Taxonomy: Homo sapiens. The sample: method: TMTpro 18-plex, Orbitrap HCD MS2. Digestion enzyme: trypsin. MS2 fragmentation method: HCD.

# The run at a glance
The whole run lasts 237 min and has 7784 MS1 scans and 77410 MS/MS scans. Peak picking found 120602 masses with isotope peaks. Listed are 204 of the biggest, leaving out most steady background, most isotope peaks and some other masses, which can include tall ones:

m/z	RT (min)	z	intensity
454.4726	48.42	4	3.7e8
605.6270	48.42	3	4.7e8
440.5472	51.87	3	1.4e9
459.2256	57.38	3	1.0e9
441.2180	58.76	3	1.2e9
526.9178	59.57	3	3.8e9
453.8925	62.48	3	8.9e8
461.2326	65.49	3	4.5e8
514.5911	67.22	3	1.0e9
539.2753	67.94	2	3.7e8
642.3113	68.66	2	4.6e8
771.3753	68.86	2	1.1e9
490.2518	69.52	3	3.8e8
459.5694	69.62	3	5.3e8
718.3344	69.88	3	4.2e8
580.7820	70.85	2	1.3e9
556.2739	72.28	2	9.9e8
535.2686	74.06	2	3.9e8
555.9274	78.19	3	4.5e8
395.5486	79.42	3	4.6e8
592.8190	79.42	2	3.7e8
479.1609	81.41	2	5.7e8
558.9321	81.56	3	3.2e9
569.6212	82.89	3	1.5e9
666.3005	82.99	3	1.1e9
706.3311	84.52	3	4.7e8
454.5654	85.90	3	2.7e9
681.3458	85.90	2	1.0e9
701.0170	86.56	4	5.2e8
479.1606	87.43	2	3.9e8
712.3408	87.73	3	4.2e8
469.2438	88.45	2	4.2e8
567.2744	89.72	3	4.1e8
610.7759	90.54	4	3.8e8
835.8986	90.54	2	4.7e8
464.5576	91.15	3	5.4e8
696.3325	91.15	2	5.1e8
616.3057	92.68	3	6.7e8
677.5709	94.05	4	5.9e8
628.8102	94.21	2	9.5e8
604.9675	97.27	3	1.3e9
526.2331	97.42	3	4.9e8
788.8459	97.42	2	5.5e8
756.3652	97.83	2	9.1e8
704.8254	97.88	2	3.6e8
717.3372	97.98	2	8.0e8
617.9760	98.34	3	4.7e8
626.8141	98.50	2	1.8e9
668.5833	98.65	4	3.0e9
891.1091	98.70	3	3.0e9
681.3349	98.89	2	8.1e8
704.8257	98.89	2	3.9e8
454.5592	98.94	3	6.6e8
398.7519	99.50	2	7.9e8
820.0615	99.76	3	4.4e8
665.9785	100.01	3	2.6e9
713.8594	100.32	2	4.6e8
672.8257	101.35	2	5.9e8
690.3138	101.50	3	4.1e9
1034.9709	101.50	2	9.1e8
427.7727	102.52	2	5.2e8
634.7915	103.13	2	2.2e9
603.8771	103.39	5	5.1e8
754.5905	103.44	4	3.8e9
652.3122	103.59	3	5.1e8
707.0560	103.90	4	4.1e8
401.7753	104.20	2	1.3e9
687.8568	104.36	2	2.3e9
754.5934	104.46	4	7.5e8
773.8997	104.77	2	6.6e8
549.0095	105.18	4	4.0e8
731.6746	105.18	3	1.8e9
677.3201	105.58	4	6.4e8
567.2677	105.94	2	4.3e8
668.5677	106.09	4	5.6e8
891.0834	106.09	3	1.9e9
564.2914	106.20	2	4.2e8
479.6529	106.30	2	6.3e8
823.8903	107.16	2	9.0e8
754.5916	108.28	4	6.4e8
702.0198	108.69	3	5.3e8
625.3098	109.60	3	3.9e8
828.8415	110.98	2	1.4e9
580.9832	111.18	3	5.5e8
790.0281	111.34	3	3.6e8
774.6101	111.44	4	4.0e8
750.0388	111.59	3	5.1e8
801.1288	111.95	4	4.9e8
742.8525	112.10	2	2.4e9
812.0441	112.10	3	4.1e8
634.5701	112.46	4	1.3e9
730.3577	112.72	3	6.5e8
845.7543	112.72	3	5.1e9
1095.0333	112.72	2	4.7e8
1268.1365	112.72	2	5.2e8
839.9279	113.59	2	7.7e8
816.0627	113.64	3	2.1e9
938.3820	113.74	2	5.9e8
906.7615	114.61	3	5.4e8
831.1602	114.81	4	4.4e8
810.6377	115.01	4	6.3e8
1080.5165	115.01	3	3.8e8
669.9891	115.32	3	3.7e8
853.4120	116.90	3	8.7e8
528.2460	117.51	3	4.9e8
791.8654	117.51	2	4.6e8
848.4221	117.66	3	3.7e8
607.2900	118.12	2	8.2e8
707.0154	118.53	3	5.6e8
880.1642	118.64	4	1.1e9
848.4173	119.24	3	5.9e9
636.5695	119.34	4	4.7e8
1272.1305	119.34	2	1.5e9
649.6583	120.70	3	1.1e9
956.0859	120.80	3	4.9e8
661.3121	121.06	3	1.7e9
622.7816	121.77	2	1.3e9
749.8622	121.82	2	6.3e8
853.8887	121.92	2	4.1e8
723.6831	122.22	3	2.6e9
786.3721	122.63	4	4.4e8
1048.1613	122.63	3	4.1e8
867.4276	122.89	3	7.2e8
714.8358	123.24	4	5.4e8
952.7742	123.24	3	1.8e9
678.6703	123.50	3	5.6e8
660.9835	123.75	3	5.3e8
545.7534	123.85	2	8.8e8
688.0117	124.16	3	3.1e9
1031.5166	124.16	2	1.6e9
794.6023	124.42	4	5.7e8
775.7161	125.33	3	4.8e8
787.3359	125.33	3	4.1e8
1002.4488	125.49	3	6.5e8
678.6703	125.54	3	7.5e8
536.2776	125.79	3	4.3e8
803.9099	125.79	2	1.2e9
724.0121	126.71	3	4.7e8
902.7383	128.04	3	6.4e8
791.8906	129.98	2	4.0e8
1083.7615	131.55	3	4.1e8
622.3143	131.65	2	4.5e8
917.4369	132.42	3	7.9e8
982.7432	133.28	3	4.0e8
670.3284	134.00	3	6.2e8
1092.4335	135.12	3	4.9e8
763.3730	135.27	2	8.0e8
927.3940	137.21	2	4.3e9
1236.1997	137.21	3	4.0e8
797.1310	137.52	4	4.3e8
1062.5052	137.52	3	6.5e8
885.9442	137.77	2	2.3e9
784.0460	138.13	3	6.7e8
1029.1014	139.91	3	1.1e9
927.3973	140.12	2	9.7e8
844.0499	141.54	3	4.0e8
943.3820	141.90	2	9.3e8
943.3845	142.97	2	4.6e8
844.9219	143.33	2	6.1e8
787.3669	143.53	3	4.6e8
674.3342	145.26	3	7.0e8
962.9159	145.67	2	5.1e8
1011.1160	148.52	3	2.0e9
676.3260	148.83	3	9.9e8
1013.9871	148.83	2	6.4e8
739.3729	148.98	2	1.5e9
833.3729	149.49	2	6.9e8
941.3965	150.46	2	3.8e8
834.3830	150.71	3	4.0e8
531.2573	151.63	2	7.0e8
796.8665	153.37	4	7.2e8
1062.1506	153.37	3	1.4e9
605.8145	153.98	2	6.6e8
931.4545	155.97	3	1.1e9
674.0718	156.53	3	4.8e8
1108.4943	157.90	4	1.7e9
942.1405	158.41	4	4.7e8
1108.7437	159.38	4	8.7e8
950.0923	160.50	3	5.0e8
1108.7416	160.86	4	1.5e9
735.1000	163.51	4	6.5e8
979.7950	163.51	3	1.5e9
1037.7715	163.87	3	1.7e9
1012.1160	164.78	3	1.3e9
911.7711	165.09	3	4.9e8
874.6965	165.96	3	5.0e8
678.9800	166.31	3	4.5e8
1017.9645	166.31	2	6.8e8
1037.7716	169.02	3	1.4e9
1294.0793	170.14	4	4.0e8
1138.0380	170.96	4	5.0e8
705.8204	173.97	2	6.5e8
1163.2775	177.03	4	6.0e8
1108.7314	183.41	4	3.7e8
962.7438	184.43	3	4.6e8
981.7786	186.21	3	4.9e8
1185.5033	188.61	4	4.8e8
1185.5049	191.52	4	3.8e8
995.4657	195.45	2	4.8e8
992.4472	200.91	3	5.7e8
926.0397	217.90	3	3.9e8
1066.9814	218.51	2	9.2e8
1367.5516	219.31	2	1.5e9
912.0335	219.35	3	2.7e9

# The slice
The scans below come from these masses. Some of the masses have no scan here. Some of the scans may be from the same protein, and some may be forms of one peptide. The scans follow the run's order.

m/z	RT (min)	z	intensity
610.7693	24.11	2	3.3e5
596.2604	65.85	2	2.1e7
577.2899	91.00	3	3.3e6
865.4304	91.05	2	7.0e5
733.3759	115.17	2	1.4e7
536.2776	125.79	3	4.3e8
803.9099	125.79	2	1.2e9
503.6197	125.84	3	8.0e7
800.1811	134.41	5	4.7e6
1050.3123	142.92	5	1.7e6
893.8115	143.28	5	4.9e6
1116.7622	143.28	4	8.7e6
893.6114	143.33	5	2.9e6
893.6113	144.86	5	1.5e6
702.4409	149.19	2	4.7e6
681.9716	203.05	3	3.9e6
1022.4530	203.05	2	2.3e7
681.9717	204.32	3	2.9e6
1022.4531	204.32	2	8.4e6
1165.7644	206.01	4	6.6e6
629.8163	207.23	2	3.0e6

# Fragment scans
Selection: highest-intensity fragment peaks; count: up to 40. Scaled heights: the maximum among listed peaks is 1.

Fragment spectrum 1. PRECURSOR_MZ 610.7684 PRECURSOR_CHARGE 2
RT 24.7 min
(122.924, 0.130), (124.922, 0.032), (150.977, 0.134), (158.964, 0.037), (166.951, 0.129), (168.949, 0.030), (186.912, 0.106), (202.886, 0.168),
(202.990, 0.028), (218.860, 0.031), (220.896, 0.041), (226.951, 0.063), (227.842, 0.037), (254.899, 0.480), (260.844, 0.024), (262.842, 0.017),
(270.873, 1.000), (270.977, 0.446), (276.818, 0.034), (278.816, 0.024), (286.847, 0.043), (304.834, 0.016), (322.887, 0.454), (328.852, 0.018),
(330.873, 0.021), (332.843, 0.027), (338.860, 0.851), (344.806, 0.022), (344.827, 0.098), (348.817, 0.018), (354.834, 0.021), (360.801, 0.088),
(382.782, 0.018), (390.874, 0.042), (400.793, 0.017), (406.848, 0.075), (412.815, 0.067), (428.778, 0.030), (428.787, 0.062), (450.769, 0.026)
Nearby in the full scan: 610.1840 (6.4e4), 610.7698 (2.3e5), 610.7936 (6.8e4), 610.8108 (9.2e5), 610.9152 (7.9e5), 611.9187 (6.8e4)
Annotation: no assignments
Ranked matches: no peptide assigned

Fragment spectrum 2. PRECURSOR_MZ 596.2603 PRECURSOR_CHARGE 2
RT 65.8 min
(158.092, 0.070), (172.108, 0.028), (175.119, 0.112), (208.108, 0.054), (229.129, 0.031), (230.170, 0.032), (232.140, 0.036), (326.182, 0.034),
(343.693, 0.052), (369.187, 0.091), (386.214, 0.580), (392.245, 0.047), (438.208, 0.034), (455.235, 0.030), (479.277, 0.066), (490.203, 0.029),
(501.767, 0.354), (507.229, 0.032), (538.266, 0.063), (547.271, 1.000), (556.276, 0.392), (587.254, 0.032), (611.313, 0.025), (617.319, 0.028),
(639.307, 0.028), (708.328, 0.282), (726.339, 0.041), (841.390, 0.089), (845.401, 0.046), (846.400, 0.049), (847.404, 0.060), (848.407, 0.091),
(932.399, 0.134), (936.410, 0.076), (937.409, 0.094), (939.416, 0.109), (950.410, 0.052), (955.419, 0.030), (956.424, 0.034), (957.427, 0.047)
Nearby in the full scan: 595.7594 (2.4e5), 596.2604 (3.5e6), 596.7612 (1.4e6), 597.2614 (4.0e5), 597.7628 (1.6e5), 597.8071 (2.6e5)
Annotation: 175.119 [y1+], 232.140 [y2+], 386.214 [y4+], 392.245 [b1+], 479.277 [b2+], 639.307 [b3+], 158.092 [y1-NH3+], 369.187 [y4-NH3+], 455.235 [y5-H3PO4+], 708.328 [b4-H3PO4+], 611.313 [a3+], 547.271 [precursor-H3PO4++], 587.254 [precursor-H2O++]
Ranked matches:
- (tmtpro)-SSC(cam)S(ph)PGGR (very strong)

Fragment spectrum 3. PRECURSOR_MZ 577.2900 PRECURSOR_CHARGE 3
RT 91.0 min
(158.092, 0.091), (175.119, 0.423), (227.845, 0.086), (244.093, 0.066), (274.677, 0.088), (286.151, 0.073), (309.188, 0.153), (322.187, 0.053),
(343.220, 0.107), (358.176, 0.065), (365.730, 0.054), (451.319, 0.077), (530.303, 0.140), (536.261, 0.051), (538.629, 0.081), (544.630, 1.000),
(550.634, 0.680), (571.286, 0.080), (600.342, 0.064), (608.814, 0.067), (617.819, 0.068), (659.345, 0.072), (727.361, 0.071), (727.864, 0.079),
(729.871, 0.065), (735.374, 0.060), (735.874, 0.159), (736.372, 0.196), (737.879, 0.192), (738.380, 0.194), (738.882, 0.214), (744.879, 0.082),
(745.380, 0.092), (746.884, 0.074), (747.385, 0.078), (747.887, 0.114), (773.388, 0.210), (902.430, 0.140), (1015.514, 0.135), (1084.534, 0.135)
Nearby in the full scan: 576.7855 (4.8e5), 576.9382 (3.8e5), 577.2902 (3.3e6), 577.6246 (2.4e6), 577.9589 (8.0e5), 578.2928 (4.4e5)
Annotation: 175.119 [y1+], 530.303 [y4+], 659.345 [y5+], 773.388 [y6+], 902.430 [y7+], 1015.514 [y8+], 274.677 [b2++], 358.176 [b3++], 536.261 [b6++], 158.092 [y1-NH3+], 286.151 [y2-NH3+], 1084.534 [y9-H3PO4+], 309.188 [b3-H3PO4++], 365.730 [b4-H3PO4++], 608.814 [b8-H3PO4++], 544.630 [precursor-H3PO4+++], 571.286 [precursor-H2O+++], 244.093 [internal-EN]
Ranked matches:
- (tmtpro)-SRS(ph)LENENLQR (very strong)

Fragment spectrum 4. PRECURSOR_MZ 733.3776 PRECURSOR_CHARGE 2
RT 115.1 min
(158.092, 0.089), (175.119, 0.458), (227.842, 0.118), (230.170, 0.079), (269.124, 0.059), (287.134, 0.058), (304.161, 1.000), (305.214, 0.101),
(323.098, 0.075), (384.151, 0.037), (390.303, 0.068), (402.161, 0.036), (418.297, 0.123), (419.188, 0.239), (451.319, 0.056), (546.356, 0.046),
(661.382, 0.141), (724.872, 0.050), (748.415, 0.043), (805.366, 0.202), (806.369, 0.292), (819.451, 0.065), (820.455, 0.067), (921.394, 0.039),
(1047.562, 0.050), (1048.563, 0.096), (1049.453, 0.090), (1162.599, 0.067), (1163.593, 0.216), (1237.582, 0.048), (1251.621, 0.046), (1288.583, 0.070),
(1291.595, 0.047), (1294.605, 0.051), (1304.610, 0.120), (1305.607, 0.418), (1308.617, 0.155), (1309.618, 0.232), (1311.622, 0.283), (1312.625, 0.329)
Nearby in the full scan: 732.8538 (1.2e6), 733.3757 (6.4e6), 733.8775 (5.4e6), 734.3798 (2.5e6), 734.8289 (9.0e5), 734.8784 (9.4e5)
Annotation: 175.119 [y1+], 304.161 [y2+], 419.188 [y3+], 805.366 [y7+], 418.297 [b1+], 546.356 [b2+], 661.382 [b3+], 748.415 [b4+], 819.451 [b5+], 1047.562 [b7+], 1162.599 [b8+], 158.092 [y1-NH3+], 287.134 [y2-NH3+], 402.161 [y3-NH3+], 390.303 [a1+], 305.214 [whole tag], 820.455 [b5+ 13C]
Ranked matches:
- (tmtpro)-LQDSALDDER (very strong)

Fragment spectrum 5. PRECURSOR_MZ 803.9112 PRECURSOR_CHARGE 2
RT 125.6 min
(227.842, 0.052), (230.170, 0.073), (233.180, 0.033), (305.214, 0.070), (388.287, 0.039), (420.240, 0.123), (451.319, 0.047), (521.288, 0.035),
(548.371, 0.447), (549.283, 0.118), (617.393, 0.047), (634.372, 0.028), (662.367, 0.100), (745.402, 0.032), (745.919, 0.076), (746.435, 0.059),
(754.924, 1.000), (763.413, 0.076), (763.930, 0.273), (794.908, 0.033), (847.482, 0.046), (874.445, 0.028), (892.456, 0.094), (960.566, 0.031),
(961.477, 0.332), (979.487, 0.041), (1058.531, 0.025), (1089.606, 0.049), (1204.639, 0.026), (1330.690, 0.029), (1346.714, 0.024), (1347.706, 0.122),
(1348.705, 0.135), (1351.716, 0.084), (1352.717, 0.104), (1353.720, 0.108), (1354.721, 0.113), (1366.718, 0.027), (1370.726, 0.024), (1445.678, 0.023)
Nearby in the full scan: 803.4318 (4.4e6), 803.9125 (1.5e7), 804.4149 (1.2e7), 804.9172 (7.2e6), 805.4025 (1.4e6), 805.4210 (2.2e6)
Annotation: 451.319 [y1+], 548.371 [y2+], 420.240 [b1+], 549.283 [b2+], 662.367 [b3+], 763.413 [b4+], 892.456 [b5+], 617.393 [y3-H3PO4+], 746.435 [y4-H3PO4+], 847.482 [y5-H3PO4+], 960.566 [y6-H3PO4+], 1089.606 [y7-H3PO4+], 745.402 [b4-H2O+], 874.445 [b5-H2O+], 961.477 [b6-H3PO4+], 521.288 [a2+], 634.372 [a3+], 754.924 [precursor-H3PO4++], 794.908 [precursor-H2O++], 305.214 [whole tag]
Ranked matches:
- (tmtpro)-DELTES(ph)PK(tmtpro) (very strong)

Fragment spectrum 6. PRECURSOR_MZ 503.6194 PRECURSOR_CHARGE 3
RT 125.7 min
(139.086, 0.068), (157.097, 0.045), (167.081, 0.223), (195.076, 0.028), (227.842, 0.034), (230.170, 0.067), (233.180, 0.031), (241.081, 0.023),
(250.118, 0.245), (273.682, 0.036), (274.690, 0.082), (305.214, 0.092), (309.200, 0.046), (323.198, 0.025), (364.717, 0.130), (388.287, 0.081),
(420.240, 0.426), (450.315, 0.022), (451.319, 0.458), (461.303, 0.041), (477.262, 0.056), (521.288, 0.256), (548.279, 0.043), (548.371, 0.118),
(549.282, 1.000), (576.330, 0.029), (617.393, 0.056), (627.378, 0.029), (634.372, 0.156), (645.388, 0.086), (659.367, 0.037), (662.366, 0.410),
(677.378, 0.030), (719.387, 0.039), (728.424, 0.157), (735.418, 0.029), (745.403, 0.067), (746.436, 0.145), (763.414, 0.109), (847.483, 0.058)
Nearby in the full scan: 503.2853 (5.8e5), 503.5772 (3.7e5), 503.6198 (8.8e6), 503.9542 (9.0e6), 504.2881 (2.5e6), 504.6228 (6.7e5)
Compared with scan 5, the neutral mass is about 97.97 Da lighter. The peaks in common include scan 5's b1+, b2+, b3+, b4+, y1+ and y2+.
Annotation: 451.319 [y1+], 548.371 [y2+], 274.690 [y2++], 617.393 [y3+], 309.200 [y3++], 746.436 [y4+], 847.483 [y5+], 420.240 [b1+], 549.282 [b2+], 662.366 [b3+], 763.414 [b4+], 728.424 [y4-H2O+], 364.717 [y4-H2O++], 745.403 [b4-H2O+], 521.288 [a2+], 634.372 [a3+], 735.418 [a4+], 139.086 [internal-S(-h2o)P-CO], 167.081 [internal-S(-h2o)P], 305.214 [whole tag]
Ranked matches:
- (tmtpro)-DELTES(-h2o)PK(tmtpro) (strong)

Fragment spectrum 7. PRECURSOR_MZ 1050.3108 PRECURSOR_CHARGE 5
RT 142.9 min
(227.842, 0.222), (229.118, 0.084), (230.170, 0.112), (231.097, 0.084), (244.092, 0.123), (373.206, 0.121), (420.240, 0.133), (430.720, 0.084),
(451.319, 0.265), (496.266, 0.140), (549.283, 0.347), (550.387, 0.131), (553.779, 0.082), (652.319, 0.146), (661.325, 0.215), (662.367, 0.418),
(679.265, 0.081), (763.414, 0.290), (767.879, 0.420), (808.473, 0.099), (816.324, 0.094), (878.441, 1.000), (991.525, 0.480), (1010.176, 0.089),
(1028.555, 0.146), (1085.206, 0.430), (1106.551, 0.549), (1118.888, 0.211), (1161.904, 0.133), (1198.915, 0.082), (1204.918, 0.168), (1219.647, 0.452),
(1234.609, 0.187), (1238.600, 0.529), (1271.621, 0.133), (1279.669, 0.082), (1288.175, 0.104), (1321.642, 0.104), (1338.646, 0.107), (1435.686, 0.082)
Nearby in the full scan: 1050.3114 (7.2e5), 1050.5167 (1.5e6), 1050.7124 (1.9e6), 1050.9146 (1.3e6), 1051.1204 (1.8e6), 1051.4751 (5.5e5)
Annotation: 451.319 [y1+], 550.387 [y2+], 808.473 [y4+], 1279.669 [y8+], 1028.555 [y12++], 1219.647 [y16++], 1288.175 [y17++], 1085.206 [y23+++], 1118.888 [y24+++], 1161.904 [y25+++], 1204.918 [y26+++], 1238.600 [y27+++], 1271.621 [y28+++], 1338.646 [y30+++], 420.240 [b1+], 549.283 [b2+], 662.367 [b3+], 763.414 [b4+], 878.441 [b5+], 991.525 [b6+], 1106.551 [b7+], 1234.609 [b8+], 1321.642 [b9+], 1435.686 [b10+], 229.118 [internal-DL], 231.097 [internal-TE], 244.092 [internal-DQ], 679.265 [internal-PEGEEH]
Ranked matches:
- (tmtpro)-DELTDLDQSNVTEETPEGEEHHPVADTENK(tmtpro)ENEVEEVK(tmtpro) (very strong)

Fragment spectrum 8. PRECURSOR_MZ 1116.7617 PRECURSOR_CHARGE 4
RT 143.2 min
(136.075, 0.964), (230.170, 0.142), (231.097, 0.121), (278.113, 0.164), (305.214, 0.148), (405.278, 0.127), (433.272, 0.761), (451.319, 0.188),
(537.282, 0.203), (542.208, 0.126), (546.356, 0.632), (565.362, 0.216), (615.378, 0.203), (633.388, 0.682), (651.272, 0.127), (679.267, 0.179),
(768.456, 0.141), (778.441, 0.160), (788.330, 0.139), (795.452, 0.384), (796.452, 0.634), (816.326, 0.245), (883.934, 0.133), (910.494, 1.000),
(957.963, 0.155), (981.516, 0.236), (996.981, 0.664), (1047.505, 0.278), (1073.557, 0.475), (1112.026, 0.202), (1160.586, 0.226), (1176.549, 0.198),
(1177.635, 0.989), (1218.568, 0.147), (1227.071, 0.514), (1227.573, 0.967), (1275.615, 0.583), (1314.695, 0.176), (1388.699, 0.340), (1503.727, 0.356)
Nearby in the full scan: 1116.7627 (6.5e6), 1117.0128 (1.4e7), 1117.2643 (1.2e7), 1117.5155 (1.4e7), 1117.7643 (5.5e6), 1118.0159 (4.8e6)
Annotation: 451.319 [y1+], 565.362 [y2+], 795.452 [y4+], 981.516 [y6+], 1177.635 [y8+], 1314.695 [y9+], 883.934 [y13++], 996.981 [y15++], 1047.505 [y16++], 1112.026 [y17++], 1176.549 [y18++], 1227.071 [y19++], 433.272 [b1+], 546.356 [b2+], 633.388 [b3+], 796.452 [b4+], 910.494 [b5+], 1073.557 [b6+], 1160.586 [b7+], 1275.615 [b8+], 1388.699 [b9+], 1503.727 [b10+], 1218.568 [y19-NH3++], 615.378 [b3-H2O+], 778.441 [b4-H2O+], 405.278 [a1+], 768.456 [a4+], 231.097 [internal-TE], 278.113 [internal-YN], 542.208 [internal-PEGEE], 679.267 [internal-PEGEEH], 136.075 [imm(Y)], 305.214 [whole tag], 1227.573 [y19++ 13C]
Ranked matches:
- (tmtpro)-QISYNYSDLDQS(ph)NVTEETPEGEEHHPVADTENK(tmtpro) (strong)
- (tmtpro)-QISYNYSDLDQSNVT(ph)EETPEGEEHHPVADTENK(tmtpro) (very weak)
The peaks do not settle the modification site.

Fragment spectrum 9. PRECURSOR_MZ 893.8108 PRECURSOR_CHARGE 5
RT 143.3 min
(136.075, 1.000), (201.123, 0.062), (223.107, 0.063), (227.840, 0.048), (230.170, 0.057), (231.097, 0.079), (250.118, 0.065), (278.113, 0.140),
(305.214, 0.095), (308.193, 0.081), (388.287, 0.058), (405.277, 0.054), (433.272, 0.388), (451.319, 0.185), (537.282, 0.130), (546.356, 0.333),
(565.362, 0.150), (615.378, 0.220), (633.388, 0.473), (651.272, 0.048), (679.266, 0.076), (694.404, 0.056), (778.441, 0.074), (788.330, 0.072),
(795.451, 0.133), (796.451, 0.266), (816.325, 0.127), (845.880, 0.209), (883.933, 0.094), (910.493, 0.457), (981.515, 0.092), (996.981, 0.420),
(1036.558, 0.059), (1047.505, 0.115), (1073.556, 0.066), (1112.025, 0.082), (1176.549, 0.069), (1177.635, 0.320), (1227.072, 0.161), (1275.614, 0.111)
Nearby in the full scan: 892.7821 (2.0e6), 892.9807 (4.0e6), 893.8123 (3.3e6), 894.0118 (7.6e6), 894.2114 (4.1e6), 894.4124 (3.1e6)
Annotation: 451.319 [y1+], 565.362 [y2+], 694.404 [y3+], 795.451 [y4+], 981.515 [y6+], 1177.635 [y8+], 883.933 [y13++], 996.981 [y15++], 1047.505 [y16++], 1112.025 [y17++], 1176.549 [y18++], 1227.072 [y19++], 433.272 [b1+], 546.356 [b2+], 633.388 [b3+], 796.451 [b4+], 910.493 [b5+], 1073.556 [b6+], 1275.614 [b8+], 615.378 [b3-H2O+], 778.441 [b4-H2O+], 405.277 [a1+], 201.123 [internal-IS], 231.097 [internal-TE], 250.118 [internal-YN-CO], 278.113 [internal-YN], 679.266 [internal-PEGEEH], 136.075 [imm(Y)], 305.214 [whole tag]
Ranked matches:
- (tmtpro)-QISYNYSDLDQS(ph)NVTEETPEGEEHHPVADTENK(tmtpro) with an M+1 precursor (moderate)
- (tmtpro)-QISYNYS(ph)DLDQSNVTEETPEGEEHHPVADTENK(tmtpro) with an M+1 precursor (very weak)
- (tmtpro)-QISYNYSDLDQSNVT(ph)EETPEGEEHHPVADTENK(tmtpro) with an M+1 precursor (very weak)
- (tmtpro)-QISYNYSDLDQS(ph)N(deam)VTEETPEGEEHHPVADTENK(tmtpro) (very weak)

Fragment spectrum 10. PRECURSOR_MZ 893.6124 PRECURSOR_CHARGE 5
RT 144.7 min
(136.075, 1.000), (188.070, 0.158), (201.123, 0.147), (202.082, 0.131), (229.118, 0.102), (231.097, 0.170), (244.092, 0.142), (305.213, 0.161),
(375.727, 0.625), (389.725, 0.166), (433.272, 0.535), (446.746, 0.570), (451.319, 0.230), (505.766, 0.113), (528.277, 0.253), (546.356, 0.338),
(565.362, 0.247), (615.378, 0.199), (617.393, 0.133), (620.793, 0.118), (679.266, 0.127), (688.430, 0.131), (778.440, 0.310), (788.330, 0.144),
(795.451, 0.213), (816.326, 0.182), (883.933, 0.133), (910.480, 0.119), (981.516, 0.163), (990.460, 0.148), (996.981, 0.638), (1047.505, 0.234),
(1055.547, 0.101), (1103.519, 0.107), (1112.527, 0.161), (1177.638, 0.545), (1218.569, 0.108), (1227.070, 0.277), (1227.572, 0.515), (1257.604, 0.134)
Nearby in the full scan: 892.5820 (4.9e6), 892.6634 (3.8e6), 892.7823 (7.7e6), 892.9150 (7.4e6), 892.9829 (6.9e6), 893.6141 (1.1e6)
Same neutral mass as scan 8, in a different charge state. A modification may sit on another residue here, which would move the fragments between the two sites. Recurring here: scan 8's y2+, y4+, y6+, y8+, y13++, y15++, y16++ and y19++.
Annotation: 451.319 [y1+], 565.362 [y2+], 795.451 [y4+], 910.480 [y5+], 981.516 [y6+], 1177.638 [y8+], 883.933 [y13++], 996.981 [y15++], 1047.505 [y16++], 1227.070 [y19++], 433.272 [b1+], 546.356 [b2+], 990.460 [b5+], 1103.519 [y17-NH3++], 615.378 [b3-H3PO4+], 778.440 [b4-H3PO4+], 1055.547 [b6-H3PO4+], 1257.604 [b8-H3PO4+], 201.123 [internal-VT], 202.082 [internal-SN], 229.118 [internal-DL], 231.097 [internal-TE], 244.092 [internal-DQ], 679.266 [internal-PEGEEH], 136.075 [imm(Y)], 305.213 [whole tag], 1227.572 [y19++ 13C]
Ranked matches:
- (tmtpro)-QIS(ph)YNYSDLDQSNVTEETPEGEEHHPVADTENK(tmtpro) (very strong)

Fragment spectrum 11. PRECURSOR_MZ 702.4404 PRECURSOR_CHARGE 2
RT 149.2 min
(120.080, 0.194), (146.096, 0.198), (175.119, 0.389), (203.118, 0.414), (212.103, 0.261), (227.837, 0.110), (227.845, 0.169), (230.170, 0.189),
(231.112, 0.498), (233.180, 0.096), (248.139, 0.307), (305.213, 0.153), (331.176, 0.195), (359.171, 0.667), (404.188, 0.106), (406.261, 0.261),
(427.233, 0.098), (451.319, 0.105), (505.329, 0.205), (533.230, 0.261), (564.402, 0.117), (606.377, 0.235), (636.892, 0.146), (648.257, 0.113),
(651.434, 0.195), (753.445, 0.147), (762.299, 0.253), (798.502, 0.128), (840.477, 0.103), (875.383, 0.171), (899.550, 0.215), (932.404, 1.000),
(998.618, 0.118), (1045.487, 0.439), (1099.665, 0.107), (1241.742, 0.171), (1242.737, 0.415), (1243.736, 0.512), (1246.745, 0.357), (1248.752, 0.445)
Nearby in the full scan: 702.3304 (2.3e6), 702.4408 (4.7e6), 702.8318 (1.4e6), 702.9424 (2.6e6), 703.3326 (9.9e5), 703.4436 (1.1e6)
Annotation: 564.402 [y2+], 651.434 [y3+], 798.502 [y4+], 899.550 [y5+], 998.618 [y6+], 406.261 [b1+], 505.329 [b2+], 606.377 [b3+], 753.445 [b4+], 840.477 [b5+], 636.892 [b6++], 120.080 [imm(F)], 305.213 [whole tag]
Ranked matches:
- (tmtpro)-TVTFSK(tmtpro)L (very strong)

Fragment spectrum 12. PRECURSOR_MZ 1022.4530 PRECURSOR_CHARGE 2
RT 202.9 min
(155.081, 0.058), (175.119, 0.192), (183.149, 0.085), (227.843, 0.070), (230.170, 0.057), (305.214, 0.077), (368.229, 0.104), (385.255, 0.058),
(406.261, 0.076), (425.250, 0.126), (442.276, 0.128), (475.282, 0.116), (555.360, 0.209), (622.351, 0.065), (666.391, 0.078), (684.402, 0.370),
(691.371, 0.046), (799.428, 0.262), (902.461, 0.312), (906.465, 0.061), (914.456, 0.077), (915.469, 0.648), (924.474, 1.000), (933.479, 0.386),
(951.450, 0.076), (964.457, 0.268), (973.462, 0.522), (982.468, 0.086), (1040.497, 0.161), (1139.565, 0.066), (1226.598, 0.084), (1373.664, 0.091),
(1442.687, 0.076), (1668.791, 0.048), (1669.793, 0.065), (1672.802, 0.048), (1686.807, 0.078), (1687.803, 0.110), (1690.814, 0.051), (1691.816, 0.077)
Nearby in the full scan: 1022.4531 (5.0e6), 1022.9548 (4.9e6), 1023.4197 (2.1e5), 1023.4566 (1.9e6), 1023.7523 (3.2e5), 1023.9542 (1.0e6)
Annotation: 175.119 [y1+], 385.255 [y3+], 442.276 [y4+], 555.360 [y5+], 684.402 [y6+], 799.428 [y7+], 914.456 [y8+], 406.261 [b1+], 368.229 [y3-NH3+], 425.250 [y4-NH3+], 666.391 [y6-H2O+], 1040.497 [y10-H3PO4+], 1139.565 [y11-H3PO4+], 1226.598 [y12-H3PO4+], 1373.664 [y13-H3PO4+], 475.282 [b2-H3PO4+], 622.351 [b3-H3PO4+], 973.462 [precursor-H3PO4++], 155.081 [internal-GP], 305.214 [whole tag]
Ranked matches:
- (tmtpro)-TS(ph)FSVGS(ph)DDELGPIR (strong)

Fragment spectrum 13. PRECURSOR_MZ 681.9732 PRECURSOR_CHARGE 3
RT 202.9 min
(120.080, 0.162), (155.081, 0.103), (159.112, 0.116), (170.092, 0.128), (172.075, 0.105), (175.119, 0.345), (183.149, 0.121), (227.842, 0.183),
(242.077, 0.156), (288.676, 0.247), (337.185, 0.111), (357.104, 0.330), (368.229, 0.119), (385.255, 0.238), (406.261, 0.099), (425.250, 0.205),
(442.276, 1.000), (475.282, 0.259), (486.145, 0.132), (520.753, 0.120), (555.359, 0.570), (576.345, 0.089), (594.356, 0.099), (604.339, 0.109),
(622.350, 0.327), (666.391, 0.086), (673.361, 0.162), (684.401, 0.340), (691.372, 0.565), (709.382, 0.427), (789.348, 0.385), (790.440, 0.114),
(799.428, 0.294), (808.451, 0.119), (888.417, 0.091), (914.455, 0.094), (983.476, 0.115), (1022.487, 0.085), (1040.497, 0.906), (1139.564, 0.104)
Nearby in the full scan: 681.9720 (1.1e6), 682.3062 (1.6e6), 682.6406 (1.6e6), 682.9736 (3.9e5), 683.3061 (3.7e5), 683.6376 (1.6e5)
The same neutral mass as scan 12, in a different charge state and at about the same time. Recurring here: scan 12's b1+, y1+, y3+, y4+, y5+, y6+, y7+ and y8+.
Annotation: 175.119 [y1+], 385.255 [y3+], 442.276 [y4+], 555.359 [y5+], 684.401 [y6+], 799.428 [y7+], 914.455 [y8+], 406.261 [b1+], 368.229 [y3-NH3+], 425.250 [y4-NH3+], 666.391 [y6-H2O+], 983.476 [y9-H3PO4+], 1040.497 [y10-H3PO4+], 520.753 [y10-H3PO4++], 1139.564 [y11-H3PO4+], 475.282 [b2-H3PO4+], 622.350 [b3-H3PO4+], 709.382 [b4-H3PO4+], 789.348 [b4-H2O+], 808.451 [b5-H3PO4+], 888.417 [b5-H2O+], 155.081 [internal-GP], 120.080 [imm(F)]
Ranked matches:
- (tmtpro)-TS(ph)FSVGS(ph)DDELGPIR (strong)

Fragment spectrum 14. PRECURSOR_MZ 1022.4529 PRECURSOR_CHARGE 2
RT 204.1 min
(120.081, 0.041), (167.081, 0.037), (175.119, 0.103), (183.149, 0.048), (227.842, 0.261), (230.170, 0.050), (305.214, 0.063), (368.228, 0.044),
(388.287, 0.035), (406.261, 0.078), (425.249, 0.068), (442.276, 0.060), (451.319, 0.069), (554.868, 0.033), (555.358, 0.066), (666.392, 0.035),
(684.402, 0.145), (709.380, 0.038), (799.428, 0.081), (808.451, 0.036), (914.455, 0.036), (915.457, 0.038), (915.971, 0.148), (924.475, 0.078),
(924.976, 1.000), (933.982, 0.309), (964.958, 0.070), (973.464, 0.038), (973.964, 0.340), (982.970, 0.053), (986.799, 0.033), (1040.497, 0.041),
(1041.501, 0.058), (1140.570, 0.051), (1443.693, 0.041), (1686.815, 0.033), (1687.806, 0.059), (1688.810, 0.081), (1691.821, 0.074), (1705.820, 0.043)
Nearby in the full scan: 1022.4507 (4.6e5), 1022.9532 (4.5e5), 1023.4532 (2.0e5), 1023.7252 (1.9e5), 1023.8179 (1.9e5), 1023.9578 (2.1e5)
Annotation: 175.119 [y1+], 442.276 [y4+], 555.358 [y5+], 684.402 [y6+], 799.428 [y7+], 914.455 [y8+], 406.261 [b1+], 368.228 [y3-NH3+], 425.249 [y4-NH3+], 666.392 [y6-H2O+], 1040.497 [y10-H3PO4+], 709.380 [b4-H3PO4+], 808.451 [b5-H3PO4+], 973.464 [precursor-H3PO4++], 120.081 [imm(F)], 305.214 [whole tag], 915.457 [y8+ 13C]
Ranked matches:
- (tmtpro)-TSFS(ph)VGS(ph)DDELGPIR (weak)
- (tmtpro)-TS(ph)FSVGS(ph)DDELGPIR (weak)
The peaks do not settle the modification site.

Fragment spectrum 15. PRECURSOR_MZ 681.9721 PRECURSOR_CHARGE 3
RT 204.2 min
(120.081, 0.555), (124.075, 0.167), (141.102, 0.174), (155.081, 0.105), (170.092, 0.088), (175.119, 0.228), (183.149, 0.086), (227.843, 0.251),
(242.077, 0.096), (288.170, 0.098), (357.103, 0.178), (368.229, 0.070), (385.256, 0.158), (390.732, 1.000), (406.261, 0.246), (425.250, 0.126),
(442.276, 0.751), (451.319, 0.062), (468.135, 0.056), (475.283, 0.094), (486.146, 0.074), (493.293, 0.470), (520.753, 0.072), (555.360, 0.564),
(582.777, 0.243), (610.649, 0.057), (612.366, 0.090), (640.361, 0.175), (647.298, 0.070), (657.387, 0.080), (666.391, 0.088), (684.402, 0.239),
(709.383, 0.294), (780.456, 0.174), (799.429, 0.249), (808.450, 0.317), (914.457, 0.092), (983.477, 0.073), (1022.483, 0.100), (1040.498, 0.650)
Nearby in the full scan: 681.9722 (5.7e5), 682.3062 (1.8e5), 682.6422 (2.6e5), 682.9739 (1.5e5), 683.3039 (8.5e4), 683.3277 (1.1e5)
Same neutral mass as scan 12, in a different charge state. A modification may sit on another residue here, which would move the fragments between the two sites. Shared peaks include scan 12's b1+, y1+, y3+, y4+, y5+, y6+, y7+ and y8+.
Annotation: 175.119 [y1+], 385.256 [y3+], 442.276 [y4+], 555.360 [y5+], 684.402 [y6+], 799.429 [y7+], 914.457 [y8+], 406.261 [b1+], 493.293 [b2+], 640.361 [b3+], 368.229 [y3-NH3+], 425.250 [y4-NH3+], 666.391 [y6-H2O+], 983.477 [y9-H3PO4+], 1040.498 [y10-H3PO4+], 520.753 [y10-H3PO4++], 475.283 [b2-H2O+], 709.383 [b4-H3PO4+], 808.450 [b5-H3PO4+], 612.366 [a3+], 155.081 [internal-GP], 120.081 [imm(F)]
Ranked matches:
- (tmtpro)-TSFS(ph)VGS(ph)DDELGPIR (very strong)

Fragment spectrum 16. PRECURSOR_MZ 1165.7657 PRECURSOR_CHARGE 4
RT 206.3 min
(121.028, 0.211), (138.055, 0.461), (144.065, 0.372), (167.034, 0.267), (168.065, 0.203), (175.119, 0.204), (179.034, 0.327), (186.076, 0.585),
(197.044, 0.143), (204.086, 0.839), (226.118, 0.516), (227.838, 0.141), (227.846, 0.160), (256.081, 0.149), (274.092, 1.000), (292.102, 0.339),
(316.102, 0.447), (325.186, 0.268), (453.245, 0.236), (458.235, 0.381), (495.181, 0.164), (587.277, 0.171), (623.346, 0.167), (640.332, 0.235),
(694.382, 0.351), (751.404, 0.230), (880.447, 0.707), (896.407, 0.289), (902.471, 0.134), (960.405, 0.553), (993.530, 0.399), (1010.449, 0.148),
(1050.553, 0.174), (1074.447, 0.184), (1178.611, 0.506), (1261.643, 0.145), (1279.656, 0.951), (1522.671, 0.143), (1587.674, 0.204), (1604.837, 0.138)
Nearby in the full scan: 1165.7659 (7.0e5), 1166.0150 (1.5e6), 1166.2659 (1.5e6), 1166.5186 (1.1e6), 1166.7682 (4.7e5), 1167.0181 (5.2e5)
Annotation: no assignments
Ranked matches: unknown

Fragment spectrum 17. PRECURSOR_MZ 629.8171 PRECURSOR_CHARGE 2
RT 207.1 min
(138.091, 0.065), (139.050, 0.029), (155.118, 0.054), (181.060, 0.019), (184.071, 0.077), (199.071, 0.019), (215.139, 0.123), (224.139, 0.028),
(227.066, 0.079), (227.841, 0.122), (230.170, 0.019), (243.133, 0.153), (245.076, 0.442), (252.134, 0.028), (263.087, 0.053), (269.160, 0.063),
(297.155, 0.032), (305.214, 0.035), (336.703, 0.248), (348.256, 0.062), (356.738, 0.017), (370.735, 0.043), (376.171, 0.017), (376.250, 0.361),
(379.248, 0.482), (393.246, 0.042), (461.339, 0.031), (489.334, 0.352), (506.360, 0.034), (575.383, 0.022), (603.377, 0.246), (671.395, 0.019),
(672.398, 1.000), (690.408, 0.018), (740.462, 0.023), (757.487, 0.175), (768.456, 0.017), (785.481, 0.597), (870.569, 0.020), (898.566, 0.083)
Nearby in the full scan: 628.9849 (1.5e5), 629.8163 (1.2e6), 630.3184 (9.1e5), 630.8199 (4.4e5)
Annotation: 263.087 [y2+], 376.171 [y3+], 376.250 [b1+], 489.334 [b2+], 603.377 [b3+], 245.076 [y2-H2O+], 672.398 [b4-H3PO4+], 785.481 [b5-H3PO4+], 898.566 [b6-H3PO4+], 348.256 [a1+], 461.339 [a2+], 575.383 [a3+], 215.139 [internal-LE-CO], 243.133 [internal-LE], 305.214 [whole tag]
Ranked matches:
- (tmtpro)-ALNS(ph)ILED (very strong)

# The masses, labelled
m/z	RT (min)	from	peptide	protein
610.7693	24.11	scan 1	unlabelled	-
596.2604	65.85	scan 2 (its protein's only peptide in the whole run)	(tmtpro)-SSC(cam)S(ph)PGGR	MTHFD1L (rests on one peptide)
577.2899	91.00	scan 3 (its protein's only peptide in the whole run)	(tmtpro)-SRS(ph)LENENLQR	ZGRF1 (rests on one peptide)
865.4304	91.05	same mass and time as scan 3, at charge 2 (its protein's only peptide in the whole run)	(tmtpro)-SRS(ph)LENENLQR	ZGRF1 (rests on one peptide)
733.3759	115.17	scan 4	(tmtpro)-LQDSALDDER	GIGYF2
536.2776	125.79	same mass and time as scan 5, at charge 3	(tmtpro)-DELTES(ph)PK(tmtpro)	SERBP1
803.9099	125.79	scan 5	(tmtpro)-DELTES(ph)PK(tmtpro)	SERBP1
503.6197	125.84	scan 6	(tmtpro)-DELTES(-h2o)PK(tmtpro)	SERBP1
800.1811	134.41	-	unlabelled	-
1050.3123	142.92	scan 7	(tmtpro)-DELTDLDQSNVTEETPEGEEHHPVADTENK(tmtpro)ENEVEEVK(tmtpro)	a variant or close relative of SERBP1
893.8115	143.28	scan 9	(tmtpro)-QISYNYSDLDQS(ph)NVTEETPEGEEHHPVADTENK(tmtpro) with an M+1 precursor (modification uncertain)	SERBP1
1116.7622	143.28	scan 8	(tmtpro)-QISYNYSDLDQS(ph)NVTEETPEGEEHHPVADTENK(tmtpro) (site uncertain)	SERBP1
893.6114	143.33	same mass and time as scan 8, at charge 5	(tmtpro)-QISYNYSDLDQS(ph)NVTEETPEGEEHHPVADTENK(tmtpro) (site uncertain)	SERBP1
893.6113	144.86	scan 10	(tmtpro)-QIS(ph)YNYSDLDQSNVTEETPEGEEHHPVADTENK(tmtpro)	SERBP1
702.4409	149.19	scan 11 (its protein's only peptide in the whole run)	(tmtpro)-TVTFSK(tmtpro)L	ECH1 (rests on one peptide)
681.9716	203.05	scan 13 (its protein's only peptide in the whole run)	(tmtpro)-TS(ph)FSVGS(ph)DDELGPIR	ARHGAP35 (rests on one peptide)
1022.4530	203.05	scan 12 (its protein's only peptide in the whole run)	(tmtpro)-TS(ph)FSVGS(ph)DDELGPIR	ARHGAP35 (rests on one peptide)
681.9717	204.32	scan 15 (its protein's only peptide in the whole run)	(tmtpro)-TSFS(ph)VGS(ph)DDELGPIR	ARHGAP35 (rests on one peptide)
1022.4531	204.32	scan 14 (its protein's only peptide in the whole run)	(tmtpro)-TSFS(ph)VGS(ph)DDELGPIR (site uncertain)	ARHGAP35 (rests on one peptide)
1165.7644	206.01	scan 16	unlabelled	-
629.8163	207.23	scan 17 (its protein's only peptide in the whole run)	(tmtpro)-ALNS(ph)ILED	NOP9 (rests on one peptide)

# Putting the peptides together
- Scans 5, 6, 7, 8, 9 and 10: 3 peptides of SERPINE1 mRNA-binding protein 1 (SERBP1, Q8NC51) or of its close relatives.